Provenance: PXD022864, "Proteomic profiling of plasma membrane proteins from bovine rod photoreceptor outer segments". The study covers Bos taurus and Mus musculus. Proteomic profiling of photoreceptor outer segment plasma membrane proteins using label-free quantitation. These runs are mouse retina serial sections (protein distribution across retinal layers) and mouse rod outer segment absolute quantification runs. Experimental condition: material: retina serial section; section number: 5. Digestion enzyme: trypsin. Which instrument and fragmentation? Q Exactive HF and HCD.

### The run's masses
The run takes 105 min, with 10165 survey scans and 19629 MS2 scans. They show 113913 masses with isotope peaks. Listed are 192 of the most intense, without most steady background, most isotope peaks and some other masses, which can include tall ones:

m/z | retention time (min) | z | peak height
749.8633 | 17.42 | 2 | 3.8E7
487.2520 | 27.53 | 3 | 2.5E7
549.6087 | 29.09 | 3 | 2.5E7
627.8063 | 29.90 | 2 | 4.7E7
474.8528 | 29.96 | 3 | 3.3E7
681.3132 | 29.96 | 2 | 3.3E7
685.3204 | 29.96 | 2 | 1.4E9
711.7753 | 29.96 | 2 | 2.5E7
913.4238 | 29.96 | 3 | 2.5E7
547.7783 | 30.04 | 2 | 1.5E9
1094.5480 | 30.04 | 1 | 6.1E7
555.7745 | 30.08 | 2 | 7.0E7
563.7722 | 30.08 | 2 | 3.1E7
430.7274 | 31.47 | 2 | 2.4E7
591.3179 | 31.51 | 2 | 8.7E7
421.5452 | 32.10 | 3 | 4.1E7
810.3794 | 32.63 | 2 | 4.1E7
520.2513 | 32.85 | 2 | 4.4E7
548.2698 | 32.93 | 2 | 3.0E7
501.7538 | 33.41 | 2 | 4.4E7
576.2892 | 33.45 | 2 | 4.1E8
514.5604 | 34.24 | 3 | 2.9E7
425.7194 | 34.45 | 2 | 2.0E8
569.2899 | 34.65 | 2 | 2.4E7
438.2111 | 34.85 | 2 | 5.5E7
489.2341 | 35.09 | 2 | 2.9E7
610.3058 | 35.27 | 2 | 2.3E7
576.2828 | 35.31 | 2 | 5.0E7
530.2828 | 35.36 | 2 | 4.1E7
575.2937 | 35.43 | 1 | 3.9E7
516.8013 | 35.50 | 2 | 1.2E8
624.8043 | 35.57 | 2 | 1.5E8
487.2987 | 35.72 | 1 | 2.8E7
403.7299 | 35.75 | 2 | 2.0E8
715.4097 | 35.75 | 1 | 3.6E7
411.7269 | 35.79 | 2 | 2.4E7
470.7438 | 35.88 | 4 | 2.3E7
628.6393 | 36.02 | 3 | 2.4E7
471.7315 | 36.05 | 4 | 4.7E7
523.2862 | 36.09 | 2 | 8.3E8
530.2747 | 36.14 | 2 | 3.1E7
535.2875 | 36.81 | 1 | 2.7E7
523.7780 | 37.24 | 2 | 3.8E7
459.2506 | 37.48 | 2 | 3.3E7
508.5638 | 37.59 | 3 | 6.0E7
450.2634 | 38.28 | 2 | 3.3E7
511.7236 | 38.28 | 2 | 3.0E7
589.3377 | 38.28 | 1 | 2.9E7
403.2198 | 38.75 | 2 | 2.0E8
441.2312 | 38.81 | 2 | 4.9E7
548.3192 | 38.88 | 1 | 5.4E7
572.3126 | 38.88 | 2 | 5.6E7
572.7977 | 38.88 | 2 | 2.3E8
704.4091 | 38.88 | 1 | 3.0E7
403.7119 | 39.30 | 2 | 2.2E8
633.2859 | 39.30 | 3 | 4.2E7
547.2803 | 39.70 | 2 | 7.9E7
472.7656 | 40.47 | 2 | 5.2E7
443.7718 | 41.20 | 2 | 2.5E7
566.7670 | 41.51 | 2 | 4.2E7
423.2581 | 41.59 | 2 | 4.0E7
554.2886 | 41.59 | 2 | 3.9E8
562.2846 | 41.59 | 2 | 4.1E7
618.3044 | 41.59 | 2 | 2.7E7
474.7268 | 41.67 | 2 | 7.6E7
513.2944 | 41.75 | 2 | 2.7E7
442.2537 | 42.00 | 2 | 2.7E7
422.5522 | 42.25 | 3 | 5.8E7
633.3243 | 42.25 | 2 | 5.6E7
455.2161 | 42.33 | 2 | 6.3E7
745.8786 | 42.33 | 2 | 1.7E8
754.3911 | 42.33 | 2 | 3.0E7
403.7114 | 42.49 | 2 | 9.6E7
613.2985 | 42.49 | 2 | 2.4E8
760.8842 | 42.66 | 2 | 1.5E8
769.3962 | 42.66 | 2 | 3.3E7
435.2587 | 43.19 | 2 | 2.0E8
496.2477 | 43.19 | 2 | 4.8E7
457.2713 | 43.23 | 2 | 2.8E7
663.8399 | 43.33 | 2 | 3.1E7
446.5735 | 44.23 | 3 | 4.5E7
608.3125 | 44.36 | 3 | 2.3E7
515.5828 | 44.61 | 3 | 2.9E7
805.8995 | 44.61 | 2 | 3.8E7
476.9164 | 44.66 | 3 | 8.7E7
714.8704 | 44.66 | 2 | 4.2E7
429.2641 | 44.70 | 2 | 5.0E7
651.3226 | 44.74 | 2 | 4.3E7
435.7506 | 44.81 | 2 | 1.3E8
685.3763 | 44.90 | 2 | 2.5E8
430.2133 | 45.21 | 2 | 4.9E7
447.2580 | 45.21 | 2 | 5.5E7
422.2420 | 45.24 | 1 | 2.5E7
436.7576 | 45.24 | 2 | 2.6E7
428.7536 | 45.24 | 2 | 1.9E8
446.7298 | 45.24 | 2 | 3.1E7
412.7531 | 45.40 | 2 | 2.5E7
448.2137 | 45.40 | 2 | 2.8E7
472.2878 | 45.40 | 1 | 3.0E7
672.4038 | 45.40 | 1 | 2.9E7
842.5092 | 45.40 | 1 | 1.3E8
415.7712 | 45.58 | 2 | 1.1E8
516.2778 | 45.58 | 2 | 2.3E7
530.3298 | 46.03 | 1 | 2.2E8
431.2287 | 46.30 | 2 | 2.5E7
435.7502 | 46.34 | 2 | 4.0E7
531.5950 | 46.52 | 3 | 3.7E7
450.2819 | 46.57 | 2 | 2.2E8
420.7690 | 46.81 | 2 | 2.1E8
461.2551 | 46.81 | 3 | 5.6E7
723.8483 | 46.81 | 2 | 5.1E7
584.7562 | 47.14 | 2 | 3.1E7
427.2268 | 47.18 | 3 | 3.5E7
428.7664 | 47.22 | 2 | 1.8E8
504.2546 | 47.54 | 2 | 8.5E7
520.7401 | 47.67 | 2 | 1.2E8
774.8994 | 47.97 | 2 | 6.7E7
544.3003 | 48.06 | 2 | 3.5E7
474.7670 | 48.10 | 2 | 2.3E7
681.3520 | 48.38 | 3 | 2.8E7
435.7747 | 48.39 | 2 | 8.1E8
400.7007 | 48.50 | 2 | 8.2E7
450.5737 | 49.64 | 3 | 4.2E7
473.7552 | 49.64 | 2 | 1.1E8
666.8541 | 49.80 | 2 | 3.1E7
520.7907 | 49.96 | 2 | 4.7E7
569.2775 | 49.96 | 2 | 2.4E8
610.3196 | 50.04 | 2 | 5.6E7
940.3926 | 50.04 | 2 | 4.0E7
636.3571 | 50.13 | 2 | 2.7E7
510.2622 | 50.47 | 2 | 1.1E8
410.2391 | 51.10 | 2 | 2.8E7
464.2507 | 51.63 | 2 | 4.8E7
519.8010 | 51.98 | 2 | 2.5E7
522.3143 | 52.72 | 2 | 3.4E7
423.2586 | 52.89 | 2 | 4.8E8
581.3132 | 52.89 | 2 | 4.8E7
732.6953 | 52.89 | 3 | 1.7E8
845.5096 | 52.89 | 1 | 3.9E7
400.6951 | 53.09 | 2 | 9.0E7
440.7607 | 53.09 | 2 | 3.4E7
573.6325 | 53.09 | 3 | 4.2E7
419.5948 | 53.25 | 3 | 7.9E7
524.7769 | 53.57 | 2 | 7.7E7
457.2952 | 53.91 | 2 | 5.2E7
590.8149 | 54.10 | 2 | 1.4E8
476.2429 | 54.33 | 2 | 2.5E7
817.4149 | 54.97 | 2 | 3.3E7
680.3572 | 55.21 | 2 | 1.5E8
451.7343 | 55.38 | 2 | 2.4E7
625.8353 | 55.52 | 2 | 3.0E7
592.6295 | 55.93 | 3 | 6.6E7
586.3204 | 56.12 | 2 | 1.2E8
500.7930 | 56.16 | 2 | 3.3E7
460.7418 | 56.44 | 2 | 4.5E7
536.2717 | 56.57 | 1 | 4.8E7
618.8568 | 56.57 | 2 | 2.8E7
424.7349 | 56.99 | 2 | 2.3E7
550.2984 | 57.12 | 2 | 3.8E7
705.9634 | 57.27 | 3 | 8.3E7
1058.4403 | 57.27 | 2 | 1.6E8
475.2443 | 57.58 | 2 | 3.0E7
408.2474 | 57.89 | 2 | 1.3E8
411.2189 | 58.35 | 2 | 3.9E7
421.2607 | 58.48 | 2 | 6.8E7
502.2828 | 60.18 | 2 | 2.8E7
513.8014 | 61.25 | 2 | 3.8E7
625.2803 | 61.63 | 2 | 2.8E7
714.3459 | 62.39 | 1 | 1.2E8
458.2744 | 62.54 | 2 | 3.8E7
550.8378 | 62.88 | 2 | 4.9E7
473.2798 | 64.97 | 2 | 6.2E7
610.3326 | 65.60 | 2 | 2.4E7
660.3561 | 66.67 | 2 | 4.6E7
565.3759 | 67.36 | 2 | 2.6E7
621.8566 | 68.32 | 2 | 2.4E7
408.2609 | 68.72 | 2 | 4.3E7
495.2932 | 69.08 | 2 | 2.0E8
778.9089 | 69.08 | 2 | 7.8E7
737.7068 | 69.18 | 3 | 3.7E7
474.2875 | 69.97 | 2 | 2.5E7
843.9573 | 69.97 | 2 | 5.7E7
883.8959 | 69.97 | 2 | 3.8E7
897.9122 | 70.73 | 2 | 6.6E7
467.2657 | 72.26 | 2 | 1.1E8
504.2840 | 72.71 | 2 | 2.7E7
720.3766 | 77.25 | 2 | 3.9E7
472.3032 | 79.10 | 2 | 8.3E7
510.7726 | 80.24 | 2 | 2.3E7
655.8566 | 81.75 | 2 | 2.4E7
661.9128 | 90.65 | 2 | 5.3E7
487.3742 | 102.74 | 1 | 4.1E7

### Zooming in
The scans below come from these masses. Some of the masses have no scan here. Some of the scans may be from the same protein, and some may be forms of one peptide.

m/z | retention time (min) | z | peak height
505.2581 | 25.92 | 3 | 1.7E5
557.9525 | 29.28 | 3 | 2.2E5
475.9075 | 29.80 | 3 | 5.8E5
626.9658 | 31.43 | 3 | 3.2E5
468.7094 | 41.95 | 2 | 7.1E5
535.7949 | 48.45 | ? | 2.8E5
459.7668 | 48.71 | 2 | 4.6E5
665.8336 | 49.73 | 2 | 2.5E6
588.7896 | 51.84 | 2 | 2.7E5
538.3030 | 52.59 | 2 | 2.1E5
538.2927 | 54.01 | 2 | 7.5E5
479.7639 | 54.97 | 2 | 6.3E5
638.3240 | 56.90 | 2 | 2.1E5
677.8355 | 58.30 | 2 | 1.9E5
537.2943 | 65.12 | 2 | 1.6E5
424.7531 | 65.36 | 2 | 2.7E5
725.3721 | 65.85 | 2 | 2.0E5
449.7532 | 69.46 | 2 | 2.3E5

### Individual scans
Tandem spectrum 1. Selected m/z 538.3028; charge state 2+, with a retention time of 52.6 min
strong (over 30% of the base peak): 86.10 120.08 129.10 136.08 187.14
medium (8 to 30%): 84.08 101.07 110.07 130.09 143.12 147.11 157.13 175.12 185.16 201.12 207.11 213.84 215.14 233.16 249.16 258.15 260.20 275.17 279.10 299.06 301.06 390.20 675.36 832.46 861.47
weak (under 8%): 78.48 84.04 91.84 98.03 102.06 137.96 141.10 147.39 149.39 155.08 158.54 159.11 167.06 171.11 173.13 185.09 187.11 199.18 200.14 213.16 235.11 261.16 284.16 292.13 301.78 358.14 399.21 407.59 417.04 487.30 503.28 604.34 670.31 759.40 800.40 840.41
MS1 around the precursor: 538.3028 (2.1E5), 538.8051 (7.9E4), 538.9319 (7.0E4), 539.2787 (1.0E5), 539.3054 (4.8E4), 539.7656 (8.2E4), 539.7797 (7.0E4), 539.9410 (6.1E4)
Ion assignments: a(2) at 187.14, imm. L/I at 86.10, y(1)-H2O at 129.10, y(1) at 147.11, y(9) at 861.47, y(3) at 275.17, b(2) at 215.14, y(7) at 675.36, int VA-CO at 143.12, imm. K-NH3 at 84.08, y(1)-NH3 at 130.09, y(4) at 390.20, y(3)-NH3 at 258.15, y(2)-NH3 at 201.12, y(6) at 604.34, y(5) at 503.28, b(3)-H2O at 284.16, int VA at 171.11, y(2)-H2O at 200.14
Proposed sequence: TISVATLDGAK
Reliability: 99%
From: Very low-density lipoprotein receptor (Vldlr, P98156)

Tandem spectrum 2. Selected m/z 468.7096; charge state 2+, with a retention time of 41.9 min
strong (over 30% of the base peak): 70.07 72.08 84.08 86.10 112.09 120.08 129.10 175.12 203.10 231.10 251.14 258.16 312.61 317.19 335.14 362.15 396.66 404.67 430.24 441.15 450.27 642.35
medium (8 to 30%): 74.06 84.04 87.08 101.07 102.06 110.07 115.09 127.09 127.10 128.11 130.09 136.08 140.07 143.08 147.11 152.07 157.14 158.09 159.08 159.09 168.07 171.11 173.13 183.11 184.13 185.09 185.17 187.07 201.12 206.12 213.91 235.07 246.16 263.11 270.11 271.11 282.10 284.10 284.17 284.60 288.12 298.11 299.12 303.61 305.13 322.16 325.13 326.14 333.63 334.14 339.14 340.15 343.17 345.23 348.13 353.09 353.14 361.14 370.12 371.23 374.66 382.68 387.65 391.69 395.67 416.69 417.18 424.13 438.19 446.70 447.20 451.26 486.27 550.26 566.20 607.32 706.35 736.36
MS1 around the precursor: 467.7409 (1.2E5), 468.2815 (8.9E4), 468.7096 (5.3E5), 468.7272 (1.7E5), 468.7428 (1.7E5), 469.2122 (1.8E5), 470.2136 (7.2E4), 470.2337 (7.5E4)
Ion assignments: none
Proposed sequence: unidentified

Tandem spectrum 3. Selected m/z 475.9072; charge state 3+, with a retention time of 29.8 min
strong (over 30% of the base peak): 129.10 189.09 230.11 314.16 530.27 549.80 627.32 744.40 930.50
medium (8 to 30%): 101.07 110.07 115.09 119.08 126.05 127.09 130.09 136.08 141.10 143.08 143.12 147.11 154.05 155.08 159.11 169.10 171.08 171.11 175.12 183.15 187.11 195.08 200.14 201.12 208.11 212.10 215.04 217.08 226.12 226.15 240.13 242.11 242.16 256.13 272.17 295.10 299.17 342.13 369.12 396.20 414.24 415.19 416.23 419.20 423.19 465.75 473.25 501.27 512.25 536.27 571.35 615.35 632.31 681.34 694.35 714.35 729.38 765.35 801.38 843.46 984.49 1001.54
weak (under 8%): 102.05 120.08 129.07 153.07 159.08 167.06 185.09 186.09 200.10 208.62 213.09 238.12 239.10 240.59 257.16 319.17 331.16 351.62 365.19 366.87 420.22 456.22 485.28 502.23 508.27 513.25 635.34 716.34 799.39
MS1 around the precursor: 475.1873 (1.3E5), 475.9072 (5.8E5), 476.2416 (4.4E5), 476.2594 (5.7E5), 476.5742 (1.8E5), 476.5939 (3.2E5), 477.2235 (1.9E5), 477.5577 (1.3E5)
Ion assignments: y(6) at 530.27, y(7) at 627.32, y(7)++ at 314.16, y(4) at 416.23, y(5) at 473.25, y(1) at 175.12, b(4) at 415.19, y(9) at 801.38, int PGG at 212.10, a(3) at 272.17, y(8) at 714.35, int SPG at 242.11, b(5) at 512.25, b(7)-H2O at 694.35, y(4)++ at 208.62, y(6)-NH3 at 513.25, y(3) at 319.17, y(5)-NH3 at 456.22, y(4)-NH3++ at 200.10, b(8) at 799.39
Proposed sequence: GNKDPLSSPGGPGSR
Reliability: 99%
From: Echinoderm microtubule-associated protein-like 3 (Eml3, Q8VC03)
Probably mixed in: TQVPASVESQKPR/3 at m/z 476.26, with b(2) at 230.11, y(5) at 615.35, y(6) at 744.40, y(8) at 930.50, y(9) at 1001.54

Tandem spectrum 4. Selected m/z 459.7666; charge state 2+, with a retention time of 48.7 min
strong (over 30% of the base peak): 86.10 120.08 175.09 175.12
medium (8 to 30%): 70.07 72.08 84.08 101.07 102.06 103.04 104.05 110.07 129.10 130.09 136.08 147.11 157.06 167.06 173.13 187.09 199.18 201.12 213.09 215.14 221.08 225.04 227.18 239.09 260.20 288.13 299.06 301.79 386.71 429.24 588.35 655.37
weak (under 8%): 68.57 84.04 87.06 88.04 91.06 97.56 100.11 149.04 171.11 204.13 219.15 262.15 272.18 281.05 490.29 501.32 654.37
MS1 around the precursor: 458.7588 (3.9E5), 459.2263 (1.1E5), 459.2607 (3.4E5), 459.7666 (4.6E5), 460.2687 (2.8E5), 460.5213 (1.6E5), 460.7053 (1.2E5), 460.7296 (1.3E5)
Ion assignments: imm. L/I at 86.10, y(1)-H2O at 129.10, y(1) at 147.11, imm. K-NH3 at 84.08, imm. Q at 101.07, y(1)-NH3 at 130.09, b(7)++ at 386.71, y(2) at 260.20, b(4) at 429.24, imm. E at 102.06, imm. E-H2O at 84.04, y(4) at 490.29
Proposed sequence: KTQAETIK
Reliability: 25%
Alternative assignments: other [75%]
From: RAB6-interacting golgin (Gorab, Q8BRM2), if the peptide is right

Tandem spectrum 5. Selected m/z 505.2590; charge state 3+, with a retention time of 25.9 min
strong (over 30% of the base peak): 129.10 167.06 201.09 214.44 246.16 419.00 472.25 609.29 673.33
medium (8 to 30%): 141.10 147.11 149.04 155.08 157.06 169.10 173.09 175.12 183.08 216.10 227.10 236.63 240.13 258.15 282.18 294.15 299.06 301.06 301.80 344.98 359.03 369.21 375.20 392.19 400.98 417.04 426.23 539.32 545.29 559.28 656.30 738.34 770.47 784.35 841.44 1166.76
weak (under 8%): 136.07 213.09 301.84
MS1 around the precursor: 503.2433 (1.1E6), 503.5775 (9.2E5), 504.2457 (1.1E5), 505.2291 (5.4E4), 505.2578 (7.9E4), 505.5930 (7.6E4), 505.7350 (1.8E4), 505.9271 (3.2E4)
Ion assignments: y(4) at 472.25, y(2) at 246.16, y(6) at 673.33, b(3)-H2O++ at 169.10, y(5) at 559.28, b(5) at 539.32, y(1) at 175.12, b(4) at 426.23, b(2)-H2O at 240.13, y(4)++ at 236.63, y(3) at 375.20, int PAI at 282.18, int PAIS at 369.21, y(7)-NH3 at 784.35, b(2) at 258.15, b(8) at 841.44, y(6)-NH3 at 656.30, y(7)-H2O++ at 392.19
Proposed sequence: KEPAISSQNSPEAR
Reliability: 99%
From: Transcription elongation factor A protein 1 (Tcea1, P10711)

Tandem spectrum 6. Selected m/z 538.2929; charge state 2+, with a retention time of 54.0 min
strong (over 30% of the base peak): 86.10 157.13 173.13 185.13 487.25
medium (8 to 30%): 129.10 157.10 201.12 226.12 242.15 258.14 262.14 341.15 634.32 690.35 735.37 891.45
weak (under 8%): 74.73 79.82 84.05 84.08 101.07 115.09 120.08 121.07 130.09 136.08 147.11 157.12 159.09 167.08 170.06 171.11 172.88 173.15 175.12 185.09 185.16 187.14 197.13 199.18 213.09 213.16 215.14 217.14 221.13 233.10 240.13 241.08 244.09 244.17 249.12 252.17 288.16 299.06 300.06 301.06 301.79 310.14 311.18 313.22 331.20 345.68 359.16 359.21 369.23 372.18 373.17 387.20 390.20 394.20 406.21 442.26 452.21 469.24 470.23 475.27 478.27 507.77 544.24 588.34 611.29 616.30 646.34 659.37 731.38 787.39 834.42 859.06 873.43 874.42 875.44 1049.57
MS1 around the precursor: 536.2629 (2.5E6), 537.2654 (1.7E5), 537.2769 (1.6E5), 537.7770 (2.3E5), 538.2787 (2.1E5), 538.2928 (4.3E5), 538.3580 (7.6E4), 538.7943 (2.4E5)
Ion assignments: a(2) at 157.13, y(4) at 487.25, imm. L/I at 86.10, int VT-CO at 173.13, b(2) at 185.13, b(3) at 242.15, y(8) at 891.45, y(1)-H2O at 129.10, int GV at 157.10, y(6) at 735.37, int PQD at 341.15, int PQ at 226.12, y(5) at 634.32, int VT at 201.12, y(2) at 262.14, int GVT at 258.14, y(1) at 147.11, imm. F at 120.08, int GVT-H2O at 240.13, y(8)-NH3 at 874.42, y(4)-H2O at 469.24, y(3)-NH3 at 373.17, imm. Q-NH3 at 84.05, imm. K-NH3 at 84.08, y(3) at 390.20, y(1)-NH3 at 130.09, int IG at 171.11, y(4)-NH3 at 470.23, int TF-CO at 221.13, int QD at 244.09, imm. Q at 101.07, y(7) at 834.42, y(5)-H2O at 616.30, int TF at 249.12, y(3)-H2O at 372.18, b(5) at 442.26
Proposed sequence: AIGVTFPQDK
Reliability: 99%
From: Trans-1,2-dihydrobenzene-1,2-diol dehydrogenase (Dhdh, Q9DBB8)

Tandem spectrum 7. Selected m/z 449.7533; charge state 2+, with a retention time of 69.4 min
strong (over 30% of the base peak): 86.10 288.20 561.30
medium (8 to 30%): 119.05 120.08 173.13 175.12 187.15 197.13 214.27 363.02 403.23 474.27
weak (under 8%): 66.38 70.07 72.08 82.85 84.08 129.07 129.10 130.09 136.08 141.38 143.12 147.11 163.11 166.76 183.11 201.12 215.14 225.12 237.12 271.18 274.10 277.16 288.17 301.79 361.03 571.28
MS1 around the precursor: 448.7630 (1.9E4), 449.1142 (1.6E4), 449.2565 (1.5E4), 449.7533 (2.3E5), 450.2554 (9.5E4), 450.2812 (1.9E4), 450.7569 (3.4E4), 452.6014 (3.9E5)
Ion assignments: imm. L/I at 86.10, y(2) at 288.20, y(5) at 561.30, a(2) at 197.13, y(1) at 175.12, y(4) at 474.27, y(3) at 403.23, int LS-CO at 173.13, int LS-H2O at 183.11, int LS at 201.12, y(2)-NH3 at 271.18, int SAD at 274.10, b(2) at 225.12
Proposed sequence: [-17.0265]-QILSADLR
Reliability: 99%
From: Puromycin-sensitive aminopeptidase (Npepps, Q11011)

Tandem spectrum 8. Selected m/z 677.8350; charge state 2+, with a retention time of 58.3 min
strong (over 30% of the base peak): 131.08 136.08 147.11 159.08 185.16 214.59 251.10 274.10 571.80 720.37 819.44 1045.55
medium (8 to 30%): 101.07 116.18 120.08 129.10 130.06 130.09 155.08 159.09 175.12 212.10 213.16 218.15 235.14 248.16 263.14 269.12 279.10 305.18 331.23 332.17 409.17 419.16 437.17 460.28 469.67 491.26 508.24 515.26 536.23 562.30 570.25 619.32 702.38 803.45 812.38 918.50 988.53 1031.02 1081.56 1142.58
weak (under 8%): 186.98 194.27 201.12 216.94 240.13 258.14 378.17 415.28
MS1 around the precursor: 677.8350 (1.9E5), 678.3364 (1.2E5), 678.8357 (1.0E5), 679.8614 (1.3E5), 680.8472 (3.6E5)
Ion assignments: b(3) at 274.10, y(8) at 819.44, y(7) at 720.37, imm. Y at 136.08, b(2) at 159.08, y(1) at 147.11, a(2) at 131.08, int DY-CO at 251.10, y(1)-H2O at 129.10, y(6) at 619.32, y(3) at 305.18, a(4) at 409.17, y(2) at 218.15, y(9) at 918.50, int DY at 279.10, b(4) at 437.17, y(4) at 491.26, y(1)-NH3 at 130.09, int YV-CO at 235.14, imm. W at 159.09, b(4)-H2O at 419.16, int YV at 263.14, y(10) at 1081.56, y(5) at 562.30, int DYV at 378.17, int VTG-H2O at 240.13, y(2)-NH3 at 201.12, int VTG at 258.14
Proposed sequence: SADYVVTGAWSAK
Reliability: 99%
From: Phosphoserine aminotransferase (Psat1, Q99K85)

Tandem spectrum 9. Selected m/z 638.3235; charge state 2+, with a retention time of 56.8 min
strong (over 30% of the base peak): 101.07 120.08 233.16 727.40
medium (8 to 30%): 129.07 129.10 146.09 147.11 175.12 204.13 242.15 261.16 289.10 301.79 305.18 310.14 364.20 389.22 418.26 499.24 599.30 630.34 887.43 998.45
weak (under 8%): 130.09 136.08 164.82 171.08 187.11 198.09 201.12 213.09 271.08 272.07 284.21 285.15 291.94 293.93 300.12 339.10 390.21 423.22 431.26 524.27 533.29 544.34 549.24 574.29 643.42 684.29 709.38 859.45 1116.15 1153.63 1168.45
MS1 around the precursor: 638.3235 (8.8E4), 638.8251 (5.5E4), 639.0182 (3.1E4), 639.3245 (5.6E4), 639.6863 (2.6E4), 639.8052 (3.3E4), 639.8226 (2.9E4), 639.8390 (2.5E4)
Ion assignments: y(7) at 727.40, a(2) at 233.16, imm. F at 120.08, imm. Q at 101.07, y(8) at 887.43, y(6) at 630.34, b(2) at 261.16, int PPD at 310.14, int QC[+57.0215] at 289.10, y(1)-H2O at 129.10, int LQ at 242.15, y(9)-NH3 at 998.45, y(3) at 305.18, b(3) at 389.22, y(4) at 418.26, y(1) at 147.11, y(2) at 204.13, y(7)++ at 364.20, y(9)-H2O++ at 499.24, y(7)-H2O at 709.38, int PPDLT at 524.27, y(1)-NH3 at 130.09, int PPDL at 423.22, int PD at 213.09, y(5) at 533.29, y(2)-NH3 at 187.11
Proposed sequence: FLQC[+57.0215]PPDLTGK
Reliability: 99%
From: GPI alpha-1,2-mannosyltransferase 3 (Pigb, Q9JJQ0)

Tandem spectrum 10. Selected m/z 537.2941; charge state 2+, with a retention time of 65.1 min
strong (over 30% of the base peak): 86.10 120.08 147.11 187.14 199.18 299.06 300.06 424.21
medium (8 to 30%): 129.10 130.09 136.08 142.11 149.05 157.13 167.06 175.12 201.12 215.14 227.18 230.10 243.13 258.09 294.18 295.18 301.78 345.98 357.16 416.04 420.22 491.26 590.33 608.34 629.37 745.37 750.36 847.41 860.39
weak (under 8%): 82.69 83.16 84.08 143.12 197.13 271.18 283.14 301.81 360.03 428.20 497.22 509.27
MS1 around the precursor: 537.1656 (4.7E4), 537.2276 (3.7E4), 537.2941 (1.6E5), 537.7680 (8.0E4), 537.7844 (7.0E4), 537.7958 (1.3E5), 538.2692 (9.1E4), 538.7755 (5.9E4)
Ion assignments: imm. L/I at 86.10, a(2) at 199.18, y(7)++ at 424.21, y(1) at 147.11, y(1)-H2O at 129.10, y(7) at 847.41, y(6) at 750.36, y(5) at 590.33, y(4) at 491.26, y(3) at 420.22, y(1)-NH3 at 130.09, b(2) at 227.18, int PC[+57.0215]V at 357.16, imm. K-NH3 at 84.08, int PC[+57.0215]VA at 428.20
Proposed sequence: ILPC[+57.0215]VASWK
Reliability: 99%
From: NAD(+) hydrolase SARM1 (Sarm1, Q6PDS3)

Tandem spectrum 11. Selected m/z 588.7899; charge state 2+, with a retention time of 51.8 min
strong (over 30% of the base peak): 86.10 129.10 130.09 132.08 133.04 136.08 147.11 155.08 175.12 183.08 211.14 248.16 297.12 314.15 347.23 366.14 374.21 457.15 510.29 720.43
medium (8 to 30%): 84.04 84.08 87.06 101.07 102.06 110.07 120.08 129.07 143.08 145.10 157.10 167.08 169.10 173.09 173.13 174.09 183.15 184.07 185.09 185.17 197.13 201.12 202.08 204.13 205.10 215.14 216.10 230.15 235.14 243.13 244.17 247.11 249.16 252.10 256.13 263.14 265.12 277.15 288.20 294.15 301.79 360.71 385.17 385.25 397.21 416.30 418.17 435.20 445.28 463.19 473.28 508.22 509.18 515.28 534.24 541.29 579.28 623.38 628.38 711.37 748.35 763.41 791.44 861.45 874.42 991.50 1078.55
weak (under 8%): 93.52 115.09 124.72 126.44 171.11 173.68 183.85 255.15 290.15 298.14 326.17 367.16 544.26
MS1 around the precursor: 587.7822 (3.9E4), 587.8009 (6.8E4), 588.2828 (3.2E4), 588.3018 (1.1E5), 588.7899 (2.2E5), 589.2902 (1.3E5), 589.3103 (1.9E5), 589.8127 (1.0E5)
Ion assignments: b(3) at 297.12, y(6) at 720.43, y(2) at 248.16, imm. L/I at 86.10, int PLY at 374.21, y(1) at 147.11, y(4) at 510.29, y(3) at 347.23, b(4) at 457.15, imm. C(cam) at 133.04, y(1)-H2O at 129.10, a(2) at 155.08, imm. Y at 136.08, b(2) at 183.08, y(1)-NH3 at 130.09, int PLYV at 473.28, imm. N at 87.06, y(5) at 623.38, imm. K-NH3 at 84.08, y(2)-H2O at 230.15, imm. Q at 101.07, a(1) at 84.04, int C[+57.0215]PLY at 534.24
Proposed sequence: [-17.0265]-QANC[+57.0215]PLYVTK
Reliability: 99%
From: Dihydropyrimidinase-related protein 4 (Dpysl4, O35098)

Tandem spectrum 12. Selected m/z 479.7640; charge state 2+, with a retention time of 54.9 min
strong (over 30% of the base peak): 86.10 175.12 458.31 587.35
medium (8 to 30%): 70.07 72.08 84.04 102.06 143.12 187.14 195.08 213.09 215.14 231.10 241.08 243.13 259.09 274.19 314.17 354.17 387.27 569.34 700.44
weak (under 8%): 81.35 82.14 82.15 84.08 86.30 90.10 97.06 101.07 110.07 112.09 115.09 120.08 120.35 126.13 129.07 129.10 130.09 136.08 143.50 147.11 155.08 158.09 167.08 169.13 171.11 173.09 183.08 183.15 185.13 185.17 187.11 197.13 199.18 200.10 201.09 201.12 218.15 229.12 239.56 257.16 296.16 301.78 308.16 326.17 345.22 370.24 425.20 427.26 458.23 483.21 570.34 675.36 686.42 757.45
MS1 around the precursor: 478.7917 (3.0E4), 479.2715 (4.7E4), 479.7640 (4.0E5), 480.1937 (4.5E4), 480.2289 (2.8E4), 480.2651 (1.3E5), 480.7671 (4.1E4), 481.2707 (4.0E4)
Ion assignments: imm. L/I at 86.10, y(4) at 458.31, y(5) at 587.35, y(1) at 175.12, y(6) at 700.44, a(2) at 231.10, a(1) at 102.06, y(3) at 387.27, b(2) at 259.09, imm. E-H2O at 84.04, int EL at 243.13, b(2)-H2O at 241.08, y(2) at 274.19, int EL-CO at 215.14, y(5)-H2O at 569.34, imm. V at 72.08, int LEA at 314.17, b(3)-H2O at 354.17, y(2)-NH3 at 257.16, y(1)-NH3 at 158.09, int EA-CO at 173.09, int EA at 201.09, int AL at 185.13, b(4)-H2O at 483.21, int LEAL at 427.26, imm. R-NH3 at 112.09, int LEA-H2O at 296.16, y(3)-NH3 at 370.24, int EA-H2O at 183.08
Proposed sequence: EELEALVR
Reliability: 99%
From: Dihydropyrimidinase-related protein 4 (Dpysl4, O35098) (or a close relative)

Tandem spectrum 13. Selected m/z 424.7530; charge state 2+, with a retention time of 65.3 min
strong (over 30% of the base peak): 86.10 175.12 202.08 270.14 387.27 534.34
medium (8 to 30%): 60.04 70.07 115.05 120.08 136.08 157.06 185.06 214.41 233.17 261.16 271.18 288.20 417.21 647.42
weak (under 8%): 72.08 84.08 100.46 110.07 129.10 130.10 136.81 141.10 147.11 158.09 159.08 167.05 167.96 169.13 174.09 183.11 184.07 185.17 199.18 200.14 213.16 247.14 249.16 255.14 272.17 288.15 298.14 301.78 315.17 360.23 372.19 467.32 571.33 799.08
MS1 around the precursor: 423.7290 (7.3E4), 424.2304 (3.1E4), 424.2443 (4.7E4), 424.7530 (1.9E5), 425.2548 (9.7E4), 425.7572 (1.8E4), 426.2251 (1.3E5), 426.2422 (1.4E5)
Ion assignments: b(2) at 202.08, y(3) at 387.27, y(4) at 534.34, imm. L/I at 86.10, y(1) at 175.12, imm. F at 120.08, b(2)-NH3 at 185.06, y(5) at 647.42, a(1) at 60.04, y(2) at 288.20, y(2)-NH3 at 271.18, int LF-CO at 233.17, int LF at 261.16, a(2) at 174.09, int LFV at 360.23, b(3) at 315.17, b(3)-NH3 at 298.14, int VL-CO at 185.17, y(1)-NH3 at 158.09, int VL at 213.16, int FV at 247.14, imm. V at 72.08, b(2)-H2O at 184.07
Proposed sequence: SNLFVLR
Reliability: 99%
From: Echinoderm microtubule-associated protein-like 3 (Eml3, Q8VC03)

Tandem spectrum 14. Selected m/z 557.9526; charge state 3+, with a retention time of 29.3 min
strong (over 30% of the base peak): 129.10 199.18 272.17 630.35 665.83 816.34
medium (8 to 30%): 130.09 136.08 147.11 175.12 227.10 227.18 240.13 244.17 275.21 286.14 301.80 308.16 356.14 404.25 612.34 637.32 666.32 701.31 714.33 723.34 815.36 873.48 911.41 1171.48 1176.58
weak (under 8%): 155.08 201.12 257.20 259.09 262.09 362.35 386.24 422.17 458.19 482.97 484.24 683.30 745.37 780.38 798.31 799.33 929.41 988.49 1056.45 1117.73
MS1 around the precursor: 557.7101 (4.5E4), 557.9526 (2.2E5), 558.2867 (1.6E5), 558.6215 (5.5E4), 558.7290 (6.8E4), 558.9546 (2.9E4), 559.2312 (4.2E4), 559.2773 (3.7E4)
Ion assignments: a(2) at 199.18, y(5) at 630.35, y(1)-H2O at 129.10, y(12)++ at 665.83, y(2) at 275.21, y(13)++ at 723.34, y(1) at 147.11, b(2) at 227.18, y(1)-NH3 at 130.09, y(3) at 404.25, y(13)-H2O++ at 714.33, int LDG at 286.14, y(5)-H2O at 612.34, int PE at 227.10, y(11)++ at 637.32, int PEE at 356.14, y(10) at 1176.58, y(6) at 745.37, int PEEK at 484.24, y(3)-H2O at 386.24, y(8) at 988.49, int EE at 259.09, int GP at 155.08, y(2)-H2O at 257.20
Proposed sequence: LLDGPSTDKDPEEKK
Reliability: 99%
From: Transcription elongation factor A protein 1 (Tcea1, P10711)

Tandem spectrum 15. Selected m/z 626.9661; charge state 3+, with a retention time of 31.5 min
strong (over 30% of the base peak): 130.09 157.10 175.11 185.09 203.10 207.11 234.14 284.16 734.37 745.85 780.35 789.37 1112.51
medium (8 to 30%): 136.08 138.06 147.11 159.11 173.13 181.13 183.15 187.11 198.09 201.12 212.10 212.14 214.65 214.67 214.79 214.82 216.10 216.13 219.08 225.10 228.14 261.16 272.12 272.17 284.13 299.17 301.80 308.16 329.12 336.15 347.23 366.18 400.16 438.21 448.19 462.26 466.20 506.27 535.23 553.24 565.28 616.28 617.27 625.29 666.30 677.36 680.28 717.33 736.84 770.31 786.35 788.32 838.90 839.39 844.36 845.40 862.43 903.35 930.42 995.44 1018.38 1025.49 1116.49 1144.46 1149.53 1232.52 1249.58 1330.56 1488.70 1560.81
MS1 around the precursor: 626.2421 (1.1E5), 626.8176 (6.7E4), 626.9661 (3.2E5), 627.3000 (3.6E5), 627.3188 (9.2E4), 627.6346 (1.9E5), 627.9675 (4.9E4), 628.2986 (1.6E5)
Ion assignments: y(1)-NH3 at 130.09, b(2)-H2O at 185.09, b(2) at 203.10, y(2) at 234.14, a(2) at 175.11, y(10) at 1112.51, y(15)++ at 789.37, b(3)-H2O at 284.16, y(7) at 734.37, y(14)++ at 745.85, y(15)-H2O++ at 780.35, y(1) at 147.11, y(16)++ at 838.90, y(3) at 347.23, int TV-CO at 173.13, y(9) at 1025.49, y(2)-H2O at 216.13, y(4) at 462.26, int SQ at 216.10, y(11) at 1249.58, y(8) at 862.43, y(13)++ at 717.33, y(8)-NH3 at 845.40, y(11)++ at 625.29, int VS at 187.11, y(14)-H2O++ at 736.84, y(6) at 677.36, int SH at 225.10, imm. Y at 136.08, y(11)-H2O++ at 616.28, int SQ-H2O at 198.09, int TV at 201.12, int VS-CO at 159.11
Proposed sequence: TTVSGPSHSYQGSQDLSK
Reliability: 99%
From: Dehydrogenase/reductase SDR family member 13 (Dhrs13, Q5SS80)

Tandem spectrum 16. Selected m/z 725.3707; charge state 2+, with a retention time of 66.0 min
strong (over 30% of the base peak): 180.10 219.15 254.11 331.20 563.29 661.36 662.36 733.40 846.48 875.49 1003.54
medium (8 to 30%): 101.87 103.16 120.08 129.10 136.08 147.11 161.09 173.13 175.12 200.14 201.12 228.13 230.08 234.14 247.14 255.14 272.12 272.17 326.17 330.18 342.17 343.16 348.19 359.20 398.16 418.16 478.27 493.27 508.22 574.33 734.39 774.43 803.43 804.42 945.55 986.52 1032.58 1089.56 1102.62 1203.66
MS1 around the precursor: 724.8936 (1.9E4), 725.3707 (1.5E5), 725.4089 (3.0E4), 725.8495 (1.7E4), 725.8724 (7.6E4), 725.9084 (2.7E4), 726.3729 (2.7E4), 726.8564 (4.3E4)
Ion assignments: y(8) at 846.48, y(5) at 563.29, y(7) at 733.40, y(6) at 662.36, imm. F at 120.08, y(1) at 175.12, y(9) at 945.55, y(10) at 1032.58, y(2)-NH3 at 255.14, y(3) at 359.20, y(2) at 272.17, a(2) at 161.09, int AVG at 228.13, b(4) at 418.16
Proposed sequence: STNDSVLAVGFSPR
Reliability: 99%
From: Echinoderm microtubule-associated protein-like 3 (Eml3, Q8VC03)
Probably mixed in: FVTVQTISGTGALR/2 at m/z 725.41, with b(2) at 247.14, b(3) at 348.19, y(6) at 574.33, y(7) at 661.36, y(9) at 875.49, y(11) at 1102.62, y(12) at 1203.66

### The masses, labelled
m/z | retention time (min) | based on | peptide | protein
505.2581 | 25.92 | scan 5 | KEPAISSQNSPEAR | Tcea1
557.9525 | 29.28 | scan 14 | LLDGPSTDKDPEEKK | Tcea1
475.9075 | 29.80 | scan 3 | GNKDPLSSPGGPGSR | Eml3
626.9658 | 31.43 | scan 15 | TTVSGPSHSYQGSQDLSK | Dhrs13
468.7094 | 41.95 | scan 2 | no label | -
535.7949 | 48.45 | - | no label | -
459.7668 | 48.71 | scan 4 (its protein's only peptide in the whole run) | KTQAETIK (only a guess) | Gorab, if the peptide is right (rests on one peptide)
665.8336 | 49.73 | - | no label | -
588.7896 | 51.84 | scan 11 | [-17.0265]-QANC[+57.0215]PLYVTK | Dpysl4
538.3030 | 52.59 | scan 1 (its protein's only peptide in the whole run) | TISVATLDGAK | Vldlr (rests on one peptide)
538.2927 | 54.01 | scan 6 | AIGVTFPQDK | Dhdh
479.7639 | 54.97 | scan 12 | EELEALVR | Dpysl4 (or a close relative)
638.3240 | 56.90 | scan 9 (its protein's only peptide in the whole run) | FLQC[+57.0215]PPDLTGK | Pigb (rests on one peptide)
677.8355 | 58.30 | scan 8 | SADYVVTGAWSAK | Psat1
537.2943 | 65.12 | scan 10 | ILPC[+57.0215]VASWK | Sarm1
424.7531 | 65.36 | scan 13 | SNLFVLR | Eml3
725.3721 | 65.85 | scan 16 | STNDSVLAVGFSPR | Eml3
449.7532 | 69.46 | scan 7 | [-17.0265]-QILSADLR | Npepps

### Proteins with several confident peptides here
- Scans 3, 13 and 16: 3 peptides of Echinoderm microtubule-associated protein-like 3 (Eml3, Q8VC03). These scans cover residues 192-206, 264-270 and 404-417 of its 897 residues.
- Scans 5 and 14: 2 peptides of Transcription elongation factor A protein 1 (Tcea1, P10711). These scans cover residues 76-104 of its 301 residues.
- Scans 11 and 12: 2 peptides of Dihydropyrimidinase-related protein 4 (Dpysl4, O35098). These scans cover residues 150-157 and 245-254 of its 572 residues. 1 of the peptides could also come from a close relative.